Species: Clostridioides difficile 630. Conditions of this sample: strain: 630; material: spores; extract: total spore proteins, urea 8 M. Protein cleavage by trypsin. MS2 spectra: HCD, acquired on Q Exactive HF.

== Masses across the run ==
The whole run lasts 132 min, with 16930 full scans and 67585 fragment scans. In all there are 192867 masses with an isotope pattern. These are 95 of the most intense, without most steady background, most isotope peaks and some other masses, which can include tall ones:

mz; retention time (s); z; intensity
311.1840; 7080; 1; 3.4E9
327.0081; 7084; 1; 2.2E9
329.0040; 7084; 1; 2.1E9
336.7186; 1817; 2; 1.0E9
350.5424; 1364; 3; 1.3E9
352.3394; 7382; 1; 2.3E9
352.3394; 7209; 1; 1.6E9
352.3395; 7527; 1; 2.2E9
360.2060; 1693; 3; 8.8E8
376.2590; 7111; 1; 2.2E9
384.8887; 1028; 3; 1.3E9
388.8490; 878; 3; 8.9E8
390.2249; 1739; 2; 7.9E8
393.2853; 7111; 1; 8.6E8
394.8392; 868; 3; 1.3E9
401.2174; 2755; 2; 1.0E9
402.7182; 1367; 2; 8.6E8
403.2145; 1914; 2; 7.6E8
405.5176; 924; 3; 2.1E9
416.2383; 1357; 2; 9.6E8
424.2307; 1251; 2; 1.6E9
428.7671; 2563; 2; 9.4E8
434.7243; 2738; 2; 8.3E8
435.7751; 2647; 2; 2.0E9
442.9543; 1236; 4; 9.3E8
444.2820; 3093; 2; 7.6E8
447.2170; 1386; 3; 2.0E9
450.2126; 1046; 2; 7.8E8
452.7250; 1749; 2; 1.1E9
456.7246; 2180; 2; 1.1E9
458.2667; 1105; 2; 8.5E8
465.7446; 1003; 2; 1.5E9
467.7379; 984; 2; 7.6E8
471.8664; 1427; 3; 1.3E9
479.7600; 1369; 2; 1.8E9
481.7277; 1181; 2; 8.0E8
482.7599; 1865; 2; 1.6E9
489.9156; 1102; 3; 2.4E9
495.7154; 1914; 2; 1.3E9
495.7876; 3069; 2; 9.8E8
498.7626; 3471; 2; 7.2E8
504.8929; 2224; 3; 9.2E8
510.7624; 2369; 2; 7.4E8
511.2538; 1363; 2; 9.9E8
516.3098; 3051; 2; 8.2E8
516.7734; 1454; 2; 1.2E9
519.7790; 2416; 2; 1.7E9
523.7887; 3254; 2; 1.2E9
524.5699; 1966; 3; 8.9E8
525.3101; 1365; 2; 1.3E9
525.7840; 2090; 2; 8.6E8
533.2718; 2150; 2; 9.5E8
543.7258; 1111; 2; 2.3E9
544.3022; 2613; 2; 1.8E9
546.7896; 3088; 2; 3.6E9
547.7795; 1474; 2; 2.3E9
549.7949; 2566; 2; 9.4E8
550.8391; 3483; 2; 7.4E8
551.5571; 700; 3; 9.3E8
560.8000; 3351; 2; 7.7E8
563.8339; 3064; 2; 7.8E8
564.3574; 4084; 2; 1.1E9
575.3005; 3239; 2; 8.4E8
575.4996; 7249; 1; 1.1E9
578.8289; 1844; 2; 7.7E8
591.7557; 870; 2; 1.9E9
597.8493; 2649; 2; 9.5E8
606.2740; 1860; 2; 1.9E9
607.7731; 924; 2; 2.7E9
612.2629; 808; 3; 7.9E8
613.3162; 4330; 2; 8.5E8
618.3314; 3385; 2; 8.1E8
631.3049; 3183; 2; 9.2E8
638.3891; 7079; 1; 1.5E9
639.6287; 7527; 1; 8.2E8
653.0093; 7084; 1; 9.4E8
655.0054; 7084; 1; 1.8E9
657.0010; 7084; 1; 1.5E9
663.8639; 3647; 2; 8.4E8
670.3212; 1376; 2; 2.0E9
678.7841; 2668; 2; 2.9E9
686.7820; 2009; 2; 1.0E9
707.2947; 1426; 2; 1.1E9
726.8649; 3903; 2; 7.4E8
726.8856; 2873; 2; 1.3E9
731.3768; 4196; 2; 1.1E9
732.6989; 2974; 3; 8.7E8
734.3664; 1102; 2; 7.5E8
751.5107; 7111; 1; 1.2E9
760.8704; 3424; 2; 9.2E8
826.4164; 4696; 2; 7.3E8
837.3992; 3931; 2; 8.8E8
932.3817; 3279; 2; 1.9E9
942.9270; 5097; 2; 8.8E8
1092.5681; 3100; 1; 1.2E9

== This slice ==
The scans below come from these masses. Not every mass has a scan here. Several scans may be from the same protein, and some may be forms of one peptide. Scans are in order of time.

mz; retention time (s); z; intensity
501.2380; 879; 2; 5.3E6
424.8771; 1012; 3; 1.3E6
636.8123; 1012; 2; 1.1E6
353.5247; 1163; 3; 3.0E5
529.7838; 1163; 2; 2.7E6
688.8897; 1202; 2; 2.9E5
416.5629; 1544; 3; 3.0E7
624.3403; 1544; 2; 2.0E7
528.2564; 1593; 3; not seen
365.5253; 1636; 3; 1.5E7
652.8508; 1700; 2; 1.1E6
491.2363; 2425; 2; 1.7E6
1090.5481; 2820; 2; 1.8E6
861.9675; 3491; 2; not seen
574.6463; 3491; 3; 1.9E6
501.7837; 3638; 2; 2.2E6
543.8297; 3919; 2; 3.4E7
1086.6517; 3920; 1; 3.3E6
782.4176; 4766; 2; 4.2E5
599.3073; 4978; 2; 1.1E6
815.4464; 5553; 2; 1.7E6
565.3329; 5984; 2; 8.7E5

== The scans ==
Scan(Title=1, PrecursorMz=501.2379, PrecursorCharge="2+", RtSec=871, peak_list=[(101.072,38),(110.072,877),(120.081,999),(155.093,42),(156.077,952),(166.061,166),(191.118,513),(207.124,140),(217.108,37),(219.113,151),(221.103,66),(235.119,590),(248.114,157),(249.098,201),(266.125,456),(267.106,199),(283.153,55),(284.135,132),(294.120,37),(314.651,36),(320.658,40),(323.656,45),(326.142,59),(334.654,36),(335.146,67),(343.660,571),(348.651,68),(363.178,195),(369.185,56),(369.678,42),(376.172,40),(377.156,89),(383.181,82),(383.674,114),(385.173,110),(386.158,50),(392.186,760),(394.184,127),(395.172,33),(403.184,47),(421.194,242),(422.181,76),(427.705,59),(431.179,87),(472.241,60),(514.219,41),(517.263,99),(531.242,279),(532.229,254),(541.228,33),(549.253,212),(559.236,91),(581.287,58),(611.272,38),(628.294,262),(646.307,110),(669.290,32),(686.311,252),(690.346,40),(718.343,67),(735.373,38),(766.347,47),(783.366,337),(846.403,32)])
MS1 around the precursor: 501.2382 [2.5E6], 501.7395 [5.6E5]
Fragment annotation: no assignments
Candidate peptides: no peptide assigned

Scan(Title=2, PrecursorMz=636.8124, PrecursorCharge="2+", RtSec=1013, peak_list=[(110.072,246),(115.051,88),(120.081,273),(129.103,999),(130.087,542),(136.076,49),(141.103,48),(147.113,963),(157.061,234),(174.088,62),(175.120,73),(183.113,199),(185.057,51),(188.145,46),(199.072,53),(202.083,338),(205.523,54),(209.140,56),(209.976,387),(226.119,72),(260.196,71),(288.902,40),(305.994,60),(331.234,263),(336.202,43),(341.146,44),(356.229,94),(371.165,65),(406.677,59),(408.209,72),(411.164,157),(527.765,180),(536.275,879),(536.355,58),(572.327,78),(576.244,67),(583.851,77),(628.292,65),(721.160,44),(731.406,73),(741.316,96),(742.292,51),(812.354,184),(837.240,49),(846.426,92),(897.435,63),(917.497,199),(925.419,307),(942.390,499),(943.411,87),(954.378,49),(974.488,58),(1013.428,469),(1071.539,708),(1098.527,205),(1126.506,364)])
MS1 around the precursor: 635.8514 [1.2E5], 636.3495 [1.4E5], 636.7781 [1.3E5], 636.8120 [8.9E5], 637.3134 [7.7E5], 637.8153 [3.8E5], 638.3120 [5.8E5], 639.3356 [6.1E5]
Fragment annotation: 129.103 y1-H2O, 147.113 y1, 536.275 y9++, 1071.539 y9, 130.087 y1-NH3, 942.390 b8, 1013.428 b9, 1126.506 b10, 202.083 b2, 331.234 y3, 527.765 y9-NH3++, 741.316 int PQDRED, 846.426 y7, 731.406 y6, 226.119 int PQ, 260.196 y2, 628.292 precursor-NH3++, 174.088 a2, 974.488 y8, 185.057 b2-NH3, 341.146 b6-NH3++
Candidate peptides: {"SNPQDREDALK": "99%"}
Source protein: NH(3)-dependent NAD(+) synthetase (nadE, Q189Z0)

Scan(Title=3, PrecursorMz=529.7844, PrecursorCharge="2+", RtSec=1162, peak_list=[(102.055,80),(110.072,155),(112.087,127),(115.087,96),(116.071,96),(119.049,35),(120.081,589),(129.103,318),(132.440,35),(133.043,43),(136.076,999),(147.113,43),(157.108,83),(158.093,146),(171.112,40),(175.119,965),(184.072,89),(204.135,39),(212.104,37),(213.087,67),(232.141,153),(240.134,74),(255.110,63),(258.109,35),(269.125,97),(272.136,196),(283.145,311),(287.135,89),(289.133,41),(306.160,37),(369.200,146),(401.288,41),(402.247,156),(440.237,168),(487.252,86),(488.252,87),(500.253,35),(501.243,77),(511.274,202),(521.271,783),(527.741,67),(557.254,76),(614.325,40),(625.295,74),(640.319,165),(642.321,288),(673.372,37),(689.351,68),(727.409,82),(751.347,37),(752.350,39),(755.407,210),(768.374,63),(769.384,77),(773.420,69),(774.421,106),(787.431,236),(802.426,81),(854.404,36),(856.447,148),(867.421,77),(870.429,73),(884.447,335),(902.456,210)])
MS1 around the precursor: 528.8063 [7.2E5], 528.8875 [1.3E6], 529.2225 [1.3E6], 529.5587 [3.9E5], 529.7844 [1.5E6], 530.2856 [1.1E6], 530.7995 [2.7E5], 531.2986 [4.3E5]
Fragment annotation: 175.119 y1, 521.271 precursor-NH3++, 884.447 b7, 642.321 b5, 787.431 y6, 902.456 y7, 755.407 b6, 272.136 b2, 158.093 y1-NH3, 369.200 b6-H2O++, 112.087 R-NH3 immonium, 287.135 y2-NH3, 157.108 y1-H2O, 727.409 a6, 102.055 E immonium, 867.421 b7-NH3, 625.295 b5-NH3, 255.110 b2-NH3, 614.325 a5
Candidate peptides: {"RDQEIIER": "99%"}
Source protein: NH(3)-dependent NAD(+) synthetase (nadE, Q189Z0)

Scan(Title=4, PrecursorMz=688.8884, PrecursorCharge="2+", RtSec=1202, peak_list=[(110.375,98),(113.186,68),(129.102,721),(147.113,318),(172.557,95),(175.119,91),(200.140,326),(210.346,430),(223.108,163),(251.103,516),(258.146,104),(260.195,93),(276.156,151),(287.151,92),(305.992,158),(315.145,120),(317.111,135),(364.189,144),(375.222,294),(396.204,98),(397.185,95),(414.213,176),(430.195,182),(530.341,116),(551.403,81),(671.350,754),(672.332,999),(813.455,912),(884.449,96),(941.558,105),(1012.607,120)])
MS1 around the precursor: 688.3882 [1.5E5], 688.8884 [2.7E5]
Fragment annotation: 813.455 y7, 129.102 y1-H2O, 251.103 b2, 147.113 y1, 223.108 a2, 364.189 b3, 1012.607 y9, 530.341 y4, 941.558 y8
Candidate peptides: {"SYIAKPADVQRK at M+1": "99%"}
Source protein: Large ribosomal subunit protein uL13 (rplM, Q18CJ1)

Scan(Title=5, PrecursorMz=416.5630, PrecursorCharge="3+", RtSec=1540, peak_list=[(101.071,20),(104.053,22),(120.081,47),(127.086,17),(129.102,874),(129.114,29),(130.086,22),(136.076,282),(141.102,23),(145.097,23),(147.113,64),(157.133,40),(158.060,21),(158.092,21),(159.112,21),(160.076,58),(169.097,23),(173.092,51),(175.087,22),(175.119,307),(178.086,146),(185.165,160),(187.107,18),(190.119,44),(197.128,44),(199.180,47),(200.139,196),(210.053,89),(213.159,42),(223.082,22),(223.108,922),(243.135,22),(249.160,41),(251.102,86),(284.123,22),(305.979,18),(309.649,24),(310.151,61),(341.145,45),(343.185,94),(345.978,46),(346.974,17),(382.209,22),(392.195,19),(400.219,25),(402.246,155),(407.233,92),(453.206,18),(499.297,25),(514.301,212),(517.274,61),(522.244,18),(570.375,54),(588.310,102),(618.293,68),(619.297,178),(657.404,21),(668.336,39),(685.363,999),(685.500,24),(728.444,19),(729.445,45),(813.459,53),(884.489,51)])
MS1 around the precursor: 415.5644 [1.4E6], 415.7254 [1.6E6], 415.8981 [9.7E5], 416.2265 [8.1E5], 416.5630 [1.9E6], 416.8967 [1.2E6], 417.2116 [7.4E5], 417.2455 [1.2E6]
Fragment annotation: 685.363 y6, 223.108 a2, 175.119 y1, 136.076 Y immonium, 200.139 int AK, 402.246 y3, 588.310 y5, 343.185 y6++, 407.233 y7++, 251.102 b2, 517.274 y4, 813.459 y7, 884.489 y8, 668.336 y6-NH3, 129.114 R immonium, 499.297 y9++, 141.102 int PA-CO, 169.097 int PA, 284.123 int PAD, 158.092 y1-NH3, 101.071 Q immonium
Candidate peptides: {"SYIAKPADVQR": "99%"}
Source protein: Large ribosomal subunit protein uL13 (rplM, Q18CJ1)

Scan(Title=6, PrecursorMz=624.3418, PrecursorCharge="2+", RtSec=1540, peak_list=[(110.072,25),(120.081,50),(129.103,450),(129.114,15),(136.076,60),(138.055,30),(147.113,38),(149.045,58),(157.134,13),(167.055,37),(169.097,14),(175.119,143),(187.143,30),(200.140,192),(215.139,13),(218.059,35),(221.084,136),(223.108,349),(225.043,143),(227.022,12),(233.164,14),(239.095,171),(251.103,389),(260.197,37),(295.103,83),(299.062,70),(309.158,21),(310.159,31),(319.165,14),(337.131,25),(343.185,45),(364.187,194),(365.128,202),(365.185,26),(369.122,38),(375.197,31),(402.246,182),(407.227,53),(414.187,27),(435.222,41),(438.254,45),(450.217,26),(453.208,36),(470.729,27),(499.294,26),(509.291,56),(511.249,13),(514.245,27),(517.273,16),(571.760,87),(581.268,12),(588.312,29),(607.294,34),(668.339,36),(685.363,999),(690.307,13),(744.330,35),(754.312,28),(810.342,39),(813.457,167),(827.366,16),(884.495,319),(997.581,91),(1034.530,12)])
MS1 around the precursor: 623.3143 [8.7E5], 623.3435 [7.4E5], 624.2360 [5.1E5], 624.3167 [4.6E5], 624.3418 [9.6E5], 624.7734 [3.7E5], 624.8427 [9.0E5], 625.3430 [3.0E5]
The same neutral mass as scan 5, in a different charge state and at about the same time. The peaks in common include scan 5's y3, y4, y5, y6, y6++, y7, y8 and y9++.
Fragment annotation: 685.363 y6, 251.103 b2, 223.108 a2, 884.495 y8, 364.187 b3, 200.140 int AK, 402.246 y3, 813.457 y7, 175.119 y1, 997.581 y9, 136.076 Y immonium, 407.227 a4, 343.185 y6++, 435.222 b4, 668.339 y6-NH3, 588.312 y5, 499.294 y9++, 517.273 y4, 129.114 R immonium, 169.097 int PA, 511.249 int PADVQ
Candidate peptides: {"SYIAKPADVQR": "99%"}
Source protein: Large ribosomal subunit protein uL13 (rplM, Q18CJ1)

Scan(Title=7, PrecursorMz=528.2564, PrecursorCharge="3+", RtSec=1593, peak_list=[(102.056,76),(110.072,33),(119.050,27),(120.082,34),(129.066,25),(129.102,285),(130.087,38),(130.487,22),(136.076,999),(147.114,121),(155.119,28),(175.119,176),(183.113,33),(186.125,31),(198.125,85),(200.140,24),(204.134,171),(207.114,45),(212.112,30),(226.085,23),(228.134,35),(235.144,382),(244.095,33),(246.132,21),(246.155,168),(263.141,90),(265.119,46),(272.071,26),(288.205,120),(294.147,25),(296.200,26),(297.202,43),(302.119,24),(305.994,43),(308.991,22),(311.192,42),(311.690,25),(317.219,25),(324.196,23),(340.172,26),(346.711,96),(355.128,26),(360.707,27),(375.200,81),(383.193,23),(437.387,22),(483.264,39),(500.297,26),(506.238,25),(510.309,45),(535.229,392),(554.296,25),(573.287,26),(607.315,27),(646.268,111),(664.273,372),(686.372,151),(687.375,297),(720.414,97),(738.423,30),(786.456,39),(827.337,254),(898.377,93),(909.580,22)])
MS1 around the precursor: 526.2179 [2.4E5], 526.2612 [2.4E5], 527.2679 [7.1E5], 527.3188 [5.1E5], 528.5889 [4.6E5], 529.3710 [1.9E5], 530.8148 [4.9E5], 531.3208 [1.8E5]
Fragment annotation: no assignments
Candidate peptides: none found

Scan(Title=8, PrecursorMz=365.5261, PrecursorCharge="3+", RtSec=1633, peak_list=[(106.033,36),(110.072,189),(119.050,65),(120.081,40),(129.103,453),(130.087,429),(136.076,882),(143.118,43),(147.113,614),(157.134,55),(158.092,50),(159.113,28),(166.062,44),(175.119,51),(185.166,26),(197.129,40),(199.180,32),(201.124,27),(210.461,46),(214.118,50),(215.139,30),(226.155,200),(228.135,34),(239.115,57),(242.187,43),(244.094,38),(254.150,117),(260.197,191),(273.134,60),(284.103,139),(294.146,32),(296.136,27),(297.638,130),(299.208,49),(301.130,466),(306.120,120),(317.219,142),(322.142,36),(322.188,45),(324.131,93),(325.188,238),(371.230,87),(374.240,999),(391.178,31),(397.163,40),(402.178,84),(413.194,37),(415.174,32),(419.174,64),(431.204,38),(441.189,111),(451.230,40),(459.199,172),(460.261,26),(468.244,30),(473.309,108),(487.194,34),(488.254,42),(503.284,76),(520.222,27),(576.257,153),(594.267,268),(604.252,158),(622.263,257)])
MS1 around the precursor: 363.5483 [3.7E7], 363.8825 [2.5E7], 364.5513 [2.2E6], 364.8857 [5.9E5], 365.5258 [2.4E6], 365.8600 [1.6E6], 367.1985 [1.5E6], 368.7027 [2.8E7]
Fragment annotation: 374.240 y4, 136.076 Y immonium, 147.113 y1, 301.130 b2, 129.103 y1-H2O, 130.087 y1-NH3, 594.267 a5, 622.263 b5, 260.197 y2, 110.072 H immonium, 459.199 b4, 604.252 b5-H2O, 317.219 y3, 441.189 b4-H2O, 473.309 y5, 402.178 b3, 273.134 a2, 239.115 int HT, 214.118 int VGG, 299.208 y3-H2O, 242.187 y2-H2O, 431.204 a4, 322.142 int TGY, 228.135 int GGL, 159.113 y3++, 296.136 int HTG
Candidate peptides: {"YHTGYVGGLK": "99%"}
Source protein: Large ribosomal subunit protein uL13 (rplM, Q18CJ1)

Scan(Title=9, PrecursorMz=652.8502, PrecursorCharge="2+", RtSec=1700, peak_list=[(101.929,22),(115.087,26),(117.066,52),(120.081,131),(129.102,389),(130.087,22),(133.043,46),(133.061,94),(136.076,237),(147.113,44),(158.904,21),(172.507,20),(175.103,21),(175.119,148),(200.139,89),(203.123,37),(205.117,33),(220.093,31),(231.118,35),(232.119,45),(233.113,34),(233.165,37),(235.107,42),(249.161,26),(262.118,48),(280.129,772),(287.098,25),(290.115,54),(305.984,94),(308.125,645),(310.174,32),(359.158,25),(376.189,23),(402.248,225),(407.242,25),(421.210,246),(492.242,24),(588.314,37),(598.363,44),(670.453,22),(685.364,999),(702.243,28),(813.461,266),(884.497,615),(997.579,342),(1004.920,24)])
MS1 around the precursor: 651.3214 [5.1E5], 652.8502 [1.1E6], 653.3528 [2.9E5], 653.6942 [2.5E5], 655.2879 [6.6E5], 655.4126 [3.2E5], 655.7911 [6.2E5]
Compared with scan 6, this peptide measures about 57.02 Da heavier. Shared peaks include that scan's y1, y3, y5, y6, y7, y8 and y9. Shifted by that mass: scan 6's b2 to 308.125, b3 to 421.210, b4 to 492.242.
Fragment annotation: 685.364 y6, 280.129 a2, 308.125 b2, 884.497 y8, 997.579 y9, 813.461 y7, 421.210 b3, 136.076 Y immonium, 402.248 y3, 175.119 y1, 200.139 int AK, 290.115 b2-H2O, 117.066 a1, 588.314 y5, 492.242 b4
Candidate peptides: {"[Carbamidomethyl]-SYIAKPADVQR": "70%", "something else": "30%"}
Source protein: Large ribosomal subunit protein uL13 (rplM, Q18CJ1), if the peptide is right

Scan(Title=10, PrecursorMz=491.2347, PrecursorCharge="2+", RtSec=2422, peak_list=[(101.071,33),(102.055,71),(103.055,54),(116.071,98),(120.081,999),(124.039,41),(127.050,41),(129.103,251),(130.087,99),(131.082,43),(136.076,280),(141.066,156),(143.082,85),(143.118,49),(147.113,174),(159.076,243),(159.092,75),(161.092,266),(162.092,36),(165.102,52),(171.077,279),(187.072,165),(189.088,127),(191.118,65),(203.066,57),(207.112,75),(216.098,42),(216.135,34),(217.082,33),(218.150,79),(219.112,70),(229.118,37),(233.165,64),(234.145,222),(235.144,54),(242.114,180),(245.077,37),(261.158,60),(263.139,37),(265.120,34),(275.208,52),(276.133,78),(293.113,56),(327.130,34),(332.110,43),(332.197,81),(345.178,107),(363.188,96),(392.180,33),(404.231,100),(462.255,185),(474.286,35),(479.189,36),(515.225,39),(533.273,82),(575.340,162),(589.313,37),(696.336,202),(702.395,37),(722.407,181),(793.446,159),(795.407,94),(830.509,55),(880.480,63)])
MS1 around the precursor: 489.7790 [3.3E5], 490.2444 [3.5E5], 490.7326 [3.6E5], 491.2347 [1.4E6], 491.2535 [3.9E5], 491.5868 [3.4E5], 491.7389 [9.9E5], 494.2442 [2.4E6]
Fragment annotation: 136.076 Y immonium, 129.103 y1-H2O, 159.076 a2, 696.336 y5, 147.113 y1, 187.072 b2, 404.231 y3, 130.087 y1-NH3, 795.407 y6, 533.273 y4, 218.150 y2, 159.092 W immonium, 102.055 E immonium, 392.180 int EVY
Candidate peptides: {"GEVYEWAK": "90%"}
Source protein: NH(3)-dependent NAD(+) synthetase (nadE, Q189Z0)

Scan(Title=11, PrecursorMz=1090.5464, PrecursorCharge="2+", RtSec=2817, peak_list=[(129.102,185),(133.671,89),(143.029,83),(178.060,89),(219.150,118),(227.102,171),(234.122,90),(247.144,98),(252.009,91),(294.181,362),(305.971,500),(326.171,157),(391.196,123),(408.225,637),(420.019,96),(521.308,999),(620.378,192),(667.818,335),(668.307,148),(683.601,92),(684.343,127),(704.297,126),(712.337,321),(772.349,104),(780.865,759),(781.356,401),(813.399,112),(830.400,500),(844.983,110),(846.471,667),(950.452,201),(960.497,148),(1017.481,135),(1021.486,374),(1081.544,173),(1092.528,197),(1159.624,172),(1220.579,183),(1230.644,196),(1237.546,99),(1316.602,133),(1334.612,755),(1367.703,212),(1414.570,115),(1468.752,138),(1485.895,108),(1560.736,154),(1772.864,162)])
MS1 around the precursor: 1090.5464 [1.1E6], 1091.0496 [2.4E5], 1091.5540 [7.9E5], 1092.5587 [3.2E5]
Fragment annotation: 521.308 y4, 780.865 b15++, 1334.612 b13, 846.471 y7, 408.225 y3, 830.400 b16++, 1021.486 b10, 294.181 y2, 667.818 b13++, 712.337 b7, 1367.703 y12, 950.452 b9, 1092.528 b11, 1230.644 y11, 620.378 y5, 129.102 y1-H2O, 1220.579 b12, 1081.544 precursor-H2O++, 1159.624 y10, 227.102 int PE, 1772.864 b17, 326.171 int PEV, 1560.736 b15, 1468.752 y13, 1017.481 b19++, 1316.602 b13-H2O, 684.343 a7, 391.196 y3-NH3, 219.150 a2, 813.399 b8, 772.349 b15-NH3++, 247.144 b2
Candidate peptides: {"VFAGAEHTHAAQNPEVLNFK": "99%"}
Source protein: Large ribosomal subunit protein uL13 (rplM, Q18CJ1)

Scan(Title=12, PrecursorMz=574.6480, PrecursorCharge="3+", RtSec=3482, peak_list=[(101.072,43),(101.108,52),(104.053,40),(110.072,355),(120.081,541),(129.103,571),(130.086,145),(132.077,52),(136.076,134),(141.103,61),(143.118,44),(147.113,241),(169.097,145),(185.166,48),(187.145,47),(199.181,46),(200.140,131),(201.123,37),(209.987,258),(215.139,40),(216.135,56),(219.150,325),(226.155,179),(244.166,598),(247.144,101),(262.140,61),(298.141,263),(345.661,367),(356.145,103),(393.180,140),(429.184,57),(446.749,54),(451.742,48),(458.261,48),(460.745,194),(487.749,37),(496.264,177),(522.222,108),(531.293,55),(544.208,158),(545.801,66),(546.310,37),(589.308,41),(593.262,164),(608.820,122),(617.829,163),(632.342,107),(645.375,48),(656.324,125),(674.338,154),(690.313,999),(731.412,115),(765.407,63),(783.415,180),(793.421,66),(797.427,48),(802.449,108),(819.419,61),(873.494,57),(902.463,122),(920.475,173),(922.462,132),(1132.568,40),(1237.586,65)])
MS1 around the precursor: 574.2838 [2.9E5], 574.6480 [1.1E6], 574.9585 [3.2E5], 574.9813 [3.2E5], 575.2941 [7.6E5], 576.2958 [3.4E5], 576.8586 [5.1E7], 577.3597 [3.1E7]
Fragment annotation: 244.166 y2, 129.103 y1-H2O, 110.072 H immonium, 147.113 y1, 460.745 b8++, 783.415 b7, 226.155 b2, 496.264 b9++, 920.475 b8, 617.829 b12++, 674.338 b13-H2O++, 130.086 y1-NH3, 169.097 b3-H2O++, 608.820 b12-H2O++, 902.463 b8-H2O, 731.412 y7, 802.449 y8, 632.342 y6, 356.145 int PEE, 545.801 b10++, 765.407 b7-H2O, 101.108 a1, 451.742 b8-H2O++, 797.427 y15++, 589.308 b11++, 104.053 M immonium, 487.749 b9-NH3++
Candidate peptides: {"KPEEVISHAVSGMLPK": "99%"}
Source protein: Large ribosomal subunit protein uL13 (rplM, Q18CJ1)

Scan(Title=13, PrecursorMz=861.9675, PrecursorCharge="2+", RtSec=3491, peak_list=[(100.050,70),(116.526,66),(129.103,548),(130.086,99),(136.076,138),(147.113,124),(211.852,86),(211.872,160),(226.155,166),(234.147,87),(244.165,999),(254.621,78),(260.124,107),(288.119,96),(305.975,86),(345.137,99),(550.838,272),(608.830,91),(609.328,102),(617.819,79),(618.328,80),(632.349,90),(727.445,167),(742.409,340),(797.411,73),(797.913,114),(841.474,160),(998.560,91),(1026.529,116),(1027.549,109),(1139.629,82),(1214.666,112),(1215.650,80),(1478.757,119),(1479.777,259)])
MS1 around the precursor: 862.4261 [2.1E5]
Fragment annotation: 244.165 y2, 129.103 y1-H2O, 1479.777 y14-NH3, 226.155 b2, 147.113 y1, 1478.757 b14, 1026.529 y10, 797.913 y15++ M+1, 609.328 b12-H2O++ M+1, 130.086 y1-NH3, 608.830 b12-H2O++, 632.349 y6, 1139.629 y11, 617.819 b12++, 797.411 y15++
Candidate peptides: {"KPEEVISHAVSGMLPK at M+1": "99%"}
Source protein: Large ribosomal subunit protein uL13 (rplM, Q18CJ1)

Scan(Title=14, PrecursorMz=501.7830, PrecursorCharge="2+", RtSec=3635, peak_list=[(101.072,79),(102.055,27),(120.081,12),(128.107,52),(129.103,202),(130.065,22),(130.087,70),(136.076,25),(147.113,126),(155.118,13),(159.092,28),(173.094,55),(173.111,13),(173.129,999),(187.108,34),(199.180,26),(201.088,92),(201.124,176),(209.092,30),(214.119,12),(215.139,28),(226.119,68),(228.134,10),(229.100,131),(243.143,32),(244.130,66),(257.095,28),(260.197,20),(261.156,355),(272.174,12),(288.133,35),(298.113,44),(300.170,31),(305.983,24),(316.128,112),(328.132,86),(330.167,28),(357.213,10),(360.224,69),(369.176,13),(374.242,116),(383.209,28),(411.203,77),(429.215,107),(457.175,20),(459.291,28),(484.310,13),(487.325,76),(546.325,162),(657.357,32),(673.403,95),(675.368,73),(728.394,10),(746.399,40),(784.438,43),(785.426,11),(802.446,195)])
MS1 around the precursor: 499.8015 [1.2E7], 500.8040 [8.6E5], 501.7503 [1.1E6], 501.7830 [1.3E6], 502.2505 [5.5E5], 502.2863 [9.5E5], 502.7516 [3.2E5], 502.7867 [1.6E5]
Fragment annotation: 173.129 a2, 261.156 y2, 129.103 y1-H2O, 802.446 y6, 201.124 b2, 147.113 y1, 374.242 y3, 316.128 int EW, 429.215 int EWL, 673.403 y5, 411.203 int EWL-H2O, 487.325 y4, 130.087 y1-NH3, 244.130 y2-NH3, 784.438 y6-H2O, 288.133 int EW-CO, 243.143 y2-H2O, 300.170 int WL, 330.167 b3, 159.092 W immonium, 102.055 E immonium, 272.174 int WL-CO, 785.426 y6-NH3, 357.213 y3-NH3, 228.134 int IN
Candidate peptides: {"TVEWLINK": "99%"}
Source protein: NH(3)-dependent NAD(+) synthetase (nadE, Q189Z0)

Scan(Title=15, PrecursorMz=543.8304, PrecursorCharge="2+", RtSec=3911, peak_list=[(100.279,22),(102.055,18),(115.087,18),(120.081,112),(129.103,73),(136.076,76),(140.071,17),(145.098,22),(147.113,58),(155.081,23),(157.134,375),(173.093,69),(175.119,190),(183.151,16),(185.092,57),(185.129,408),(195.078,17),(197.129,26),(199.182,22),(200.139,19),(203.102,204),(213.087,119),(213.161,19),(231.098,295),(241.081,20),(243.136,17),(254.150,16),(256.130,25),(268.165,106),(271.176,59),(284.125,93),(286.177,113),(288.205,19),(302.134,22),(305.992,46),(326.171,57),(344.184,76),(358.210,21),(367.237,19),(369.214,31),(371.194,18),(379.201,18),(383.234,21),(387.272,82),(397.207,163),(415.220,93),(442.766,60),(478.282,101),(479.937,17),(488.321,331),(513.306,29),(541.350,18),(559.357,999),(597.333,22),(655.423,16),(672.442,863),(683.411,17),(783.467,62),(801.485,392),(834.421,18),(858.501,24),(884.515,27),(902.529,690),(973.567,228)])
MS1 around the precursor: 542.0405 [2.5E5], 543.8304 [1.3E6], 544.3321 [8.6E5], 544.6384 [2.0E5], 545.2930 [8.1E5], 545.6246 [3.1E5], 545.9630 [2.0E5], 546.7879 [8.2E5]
Fragment annotation: 559.357 y5, 672.442 y6, 902.529 y8, 185.129 b2, 801.485 y7, 157.134 a2, 488.321 y4, 231.098 int TE, 973.567 y9, 203.102 int TE-CO, 175.119 y1, 397.207 b4-H2O, 213.087 int TE-H2O, 286.177 b3, 268.165 b3-H2O, 478.282 y9-H2O++, 415.220 b4, 284.125 int ATE-H2O, 387.272 y3, 344.184 int TEI, 173.093 int AT, 783.467 y7-H2O, 442.766 y8-H2O++, 271.176 y2-NH3, 326.171 int TEI-H2O, 884.515 y8-H2O, 155.081 int AT-H2O, 302.134 int ATE, 145.098 int AT-CO, 213.161 int VL, 288.205 y2, 541.350 y5-H2O, 102.055 E immonium, 243.136 int EI
Candidate peptides: {"LATEIATVLR": "99%"}
Source protein: Large ribosomal subunit protein uL13 (rplM, Q18CJ1)

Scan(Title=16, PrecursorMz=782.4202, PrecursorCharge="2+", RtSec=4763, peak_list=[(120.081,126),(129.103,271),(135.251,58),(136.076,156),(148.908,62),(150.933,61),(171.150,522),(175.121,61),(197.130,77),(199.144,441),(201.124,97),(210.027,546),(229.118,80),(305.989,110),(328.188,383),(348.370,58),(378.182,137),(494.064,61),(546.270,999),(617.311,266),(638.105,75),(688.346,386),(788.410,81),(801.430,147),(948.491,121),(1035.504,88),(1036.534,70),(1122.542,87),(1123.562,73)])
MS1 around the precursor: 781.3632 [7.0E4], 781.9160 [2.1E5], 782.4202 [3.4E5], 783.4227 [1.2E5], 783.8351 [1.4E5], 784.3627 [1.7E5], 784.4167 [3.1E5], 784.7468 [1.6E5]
Fragment annotation: no assignments
Candidate peptides: unidentified

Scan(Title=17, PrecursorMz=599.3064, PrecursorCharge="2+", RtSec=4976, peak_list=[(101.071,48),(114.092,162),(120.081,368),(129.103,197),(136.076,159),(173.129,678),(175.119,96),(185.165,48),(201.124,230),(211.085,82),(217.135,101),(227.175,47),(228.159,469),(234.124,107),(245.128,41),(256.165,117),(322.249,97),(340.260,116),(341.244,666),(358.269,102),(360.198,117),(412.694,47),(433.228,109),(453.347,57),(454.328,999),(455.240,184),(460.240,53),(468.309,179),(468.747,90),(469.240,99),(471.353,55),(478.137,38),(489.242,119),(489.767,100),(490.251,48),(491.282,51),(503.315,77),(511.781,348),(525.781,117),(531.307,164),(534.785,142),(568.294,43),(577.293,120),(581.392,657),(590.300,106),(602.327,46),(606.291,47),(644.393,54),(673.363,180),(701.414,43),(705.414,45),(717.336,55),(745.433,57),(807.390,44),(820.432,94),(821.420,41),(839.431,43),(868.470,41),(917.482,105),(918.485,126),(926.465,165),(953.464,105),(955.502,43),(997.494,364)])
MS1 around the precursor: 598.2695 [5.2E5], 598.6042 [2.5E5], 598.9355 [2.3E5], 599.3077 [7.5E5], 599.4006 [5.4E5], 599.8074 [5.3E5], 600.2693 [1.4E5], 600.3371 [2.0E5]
Fragment annotation: no assignments
Candidate peptides: no reliable match

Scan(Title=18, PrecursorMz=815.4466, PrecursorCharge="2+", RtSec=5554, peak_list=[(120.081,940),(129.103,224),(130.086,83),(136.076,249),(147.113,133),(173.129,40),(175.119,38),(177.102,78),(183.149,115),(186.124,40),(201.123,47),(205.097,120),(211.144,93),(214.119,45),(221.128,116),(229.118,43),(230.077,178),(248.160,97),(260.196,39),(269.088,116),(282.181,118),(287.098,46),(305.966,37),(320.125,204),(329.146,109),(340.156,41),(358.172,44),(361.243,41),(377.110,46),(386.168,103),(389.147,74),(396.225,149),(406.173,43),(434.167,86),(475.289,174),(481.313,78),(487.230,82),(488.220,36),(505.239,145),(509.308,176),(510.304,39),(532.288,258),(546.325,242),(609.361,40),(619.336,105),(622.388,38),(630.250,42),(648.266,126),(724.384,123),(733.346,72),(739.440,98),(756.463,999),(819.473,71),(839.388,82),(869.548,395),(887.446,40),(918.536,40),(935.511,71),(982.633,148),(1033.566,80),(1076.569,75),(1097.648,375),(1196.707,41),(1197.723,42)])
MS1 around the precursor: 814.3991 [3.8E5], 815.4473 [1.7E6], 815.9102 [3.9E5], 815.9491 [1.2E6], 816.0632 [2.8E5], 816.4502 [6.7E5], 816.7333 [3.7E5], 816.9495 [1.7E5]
Fragment annotation: 756.463 y7, 120.081 F immonium, 869.548 y8, 1097.648 y10, 546.325 y5, 129.103 y1-H2O, 320.125 b3, 230.077 int GDG, 509.308 int PIANL, 475.289 y4, 396.225 int PIAN, 982.633 y9, 147.113 y1, 648.266 b7, 205.097 b2, 282.181 int PIA, 183.149 int LP-CO, 329.146 int DGGV, 739.440 y7-NH3, 248.160 y2, 211.144 int LP, 434.167 b5, 130.086 y1-NH3, 177.102 a2, 201.123 int DI-CO, 287.098 int GDGG, 214.119 int GGV, 406.173 a5, 229.118 int DI, 630.250 b7-H2O, 1196.707 y11, 361.243 y3
Candidate peptides: {"FGDGGVDILPIANLTK": "99%"}
Source protein: NH(3)-dependent NAD(+) synthetase (nadE, Q189Z0)

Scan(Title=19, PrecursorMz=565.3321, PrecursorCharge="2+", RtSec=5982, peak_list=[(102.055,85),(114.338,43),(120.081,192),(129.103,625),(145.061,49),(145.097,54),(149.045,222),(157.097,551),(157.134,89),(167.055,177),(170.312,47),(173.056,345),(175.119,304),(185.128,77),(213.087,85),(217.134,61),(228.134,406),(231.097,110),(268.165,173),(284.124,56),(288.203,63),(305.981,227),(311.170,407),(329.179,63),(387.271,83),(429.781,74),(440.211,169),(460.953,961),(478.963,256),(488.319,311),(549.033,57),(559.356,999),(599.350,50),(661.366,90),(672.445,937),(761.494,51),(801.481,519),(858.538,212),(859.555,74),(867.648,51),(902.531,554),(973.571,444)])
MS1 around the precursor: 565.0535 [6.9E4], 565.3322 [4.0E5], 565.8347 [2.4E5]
Compared with scan 15, this peptide measures about 43.00 Da heavier. The peaks in common include that scan's y2, y3, y4, y5, y6, y7, y8 and y9. Moved by the same mass: scan 15's b2 to 228.134, b3 to 329.179.
Fragment annotation: 559.356 y5, 672.445 y6, 129.103 a1, 902.531 y8, 157.097 b1, 801.481 y7, 973.571 y9, 311.170 b3-H2O, 228.134 b2, 488.319 y4, 175.119 y1, 440.211 b4-H2O, 231.097 int TE, 157.134 int IA-CO, 213.087 int TE-H2O, 102.055 E immonium, 387.271 y3, 185.128 int IA, 288.203 y2, 329.179 b3
Candidate peptides: {"[Carbamyl]-LATEIATVLR": "90%"}
Source protein: Large ribosomal subunit protein uL13 (rplM, Q18CJ1)

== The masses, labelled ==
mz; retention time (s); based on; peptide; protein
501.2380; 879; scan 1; unknown; -
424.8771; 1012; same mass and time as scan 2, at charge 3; SNPQDREDALK; nadE
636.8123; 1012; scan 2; SNPQDREDALK; nadE
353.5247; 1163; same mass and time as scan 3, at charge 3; RDQEIIER; nadE
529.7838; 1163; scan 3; RDQEIIER; nadE
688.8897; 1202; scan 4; SYIAKPADVQRK at M+1; rplM
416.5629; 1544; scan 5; SYIAKPADVQR; rplM
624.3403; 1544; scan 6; SYIAKPADVQR; rplM
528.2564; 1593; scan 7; unknown; -
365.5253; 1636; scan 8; YHTGYVGGLK; rplM
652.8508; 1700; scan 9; [Carbamidomethyl]-SYIAKPADVQR (uncertain); rplM, if the peptide is right
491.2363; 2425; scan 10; GEVYEWAK; nadE
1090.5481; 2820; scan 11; VFAGAEHTHAAQNPEVLNFK; rplM
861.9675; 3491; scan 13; KPEEVISHAVSGMLPK at M+1; rplM
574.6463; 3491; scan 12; KPEEVISHAVSGMLPK; rplM
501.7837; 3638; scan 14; TVEWLINK; nadE
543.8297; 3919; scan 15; LATEIATVLR; rplM
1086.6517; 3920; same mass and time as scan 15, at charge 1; LATEIATVLR; rplM
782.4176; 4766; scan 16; unknown; -
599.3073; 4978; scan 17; unknown; -
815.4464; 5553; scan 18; FGDGGVDILPIANLTK; nadE
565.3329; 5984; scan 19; [Carbamyl]-LATEIATVLR; rplM

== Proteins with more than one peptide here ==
- Scans 2, 3, 10, 14 and 18: 5 peptides of NH(3)-dependent NAD(+) synthetase (nadE, Q189Z0). These scans cover residues 11-18, 61-71, 155-178 and 226-233 of its 251 residues.
- Scans 4, 5, 6, 8, 11, 12, 13, 15 and 19: 6 peptides of Large ribosomal subunit protein uL13 (rplM, Q18CJ1). These scans cover residues 3-14, 28-37, 76-85, 96-111 and 124-143 of its 143 residues. Scan 9 may belong here too.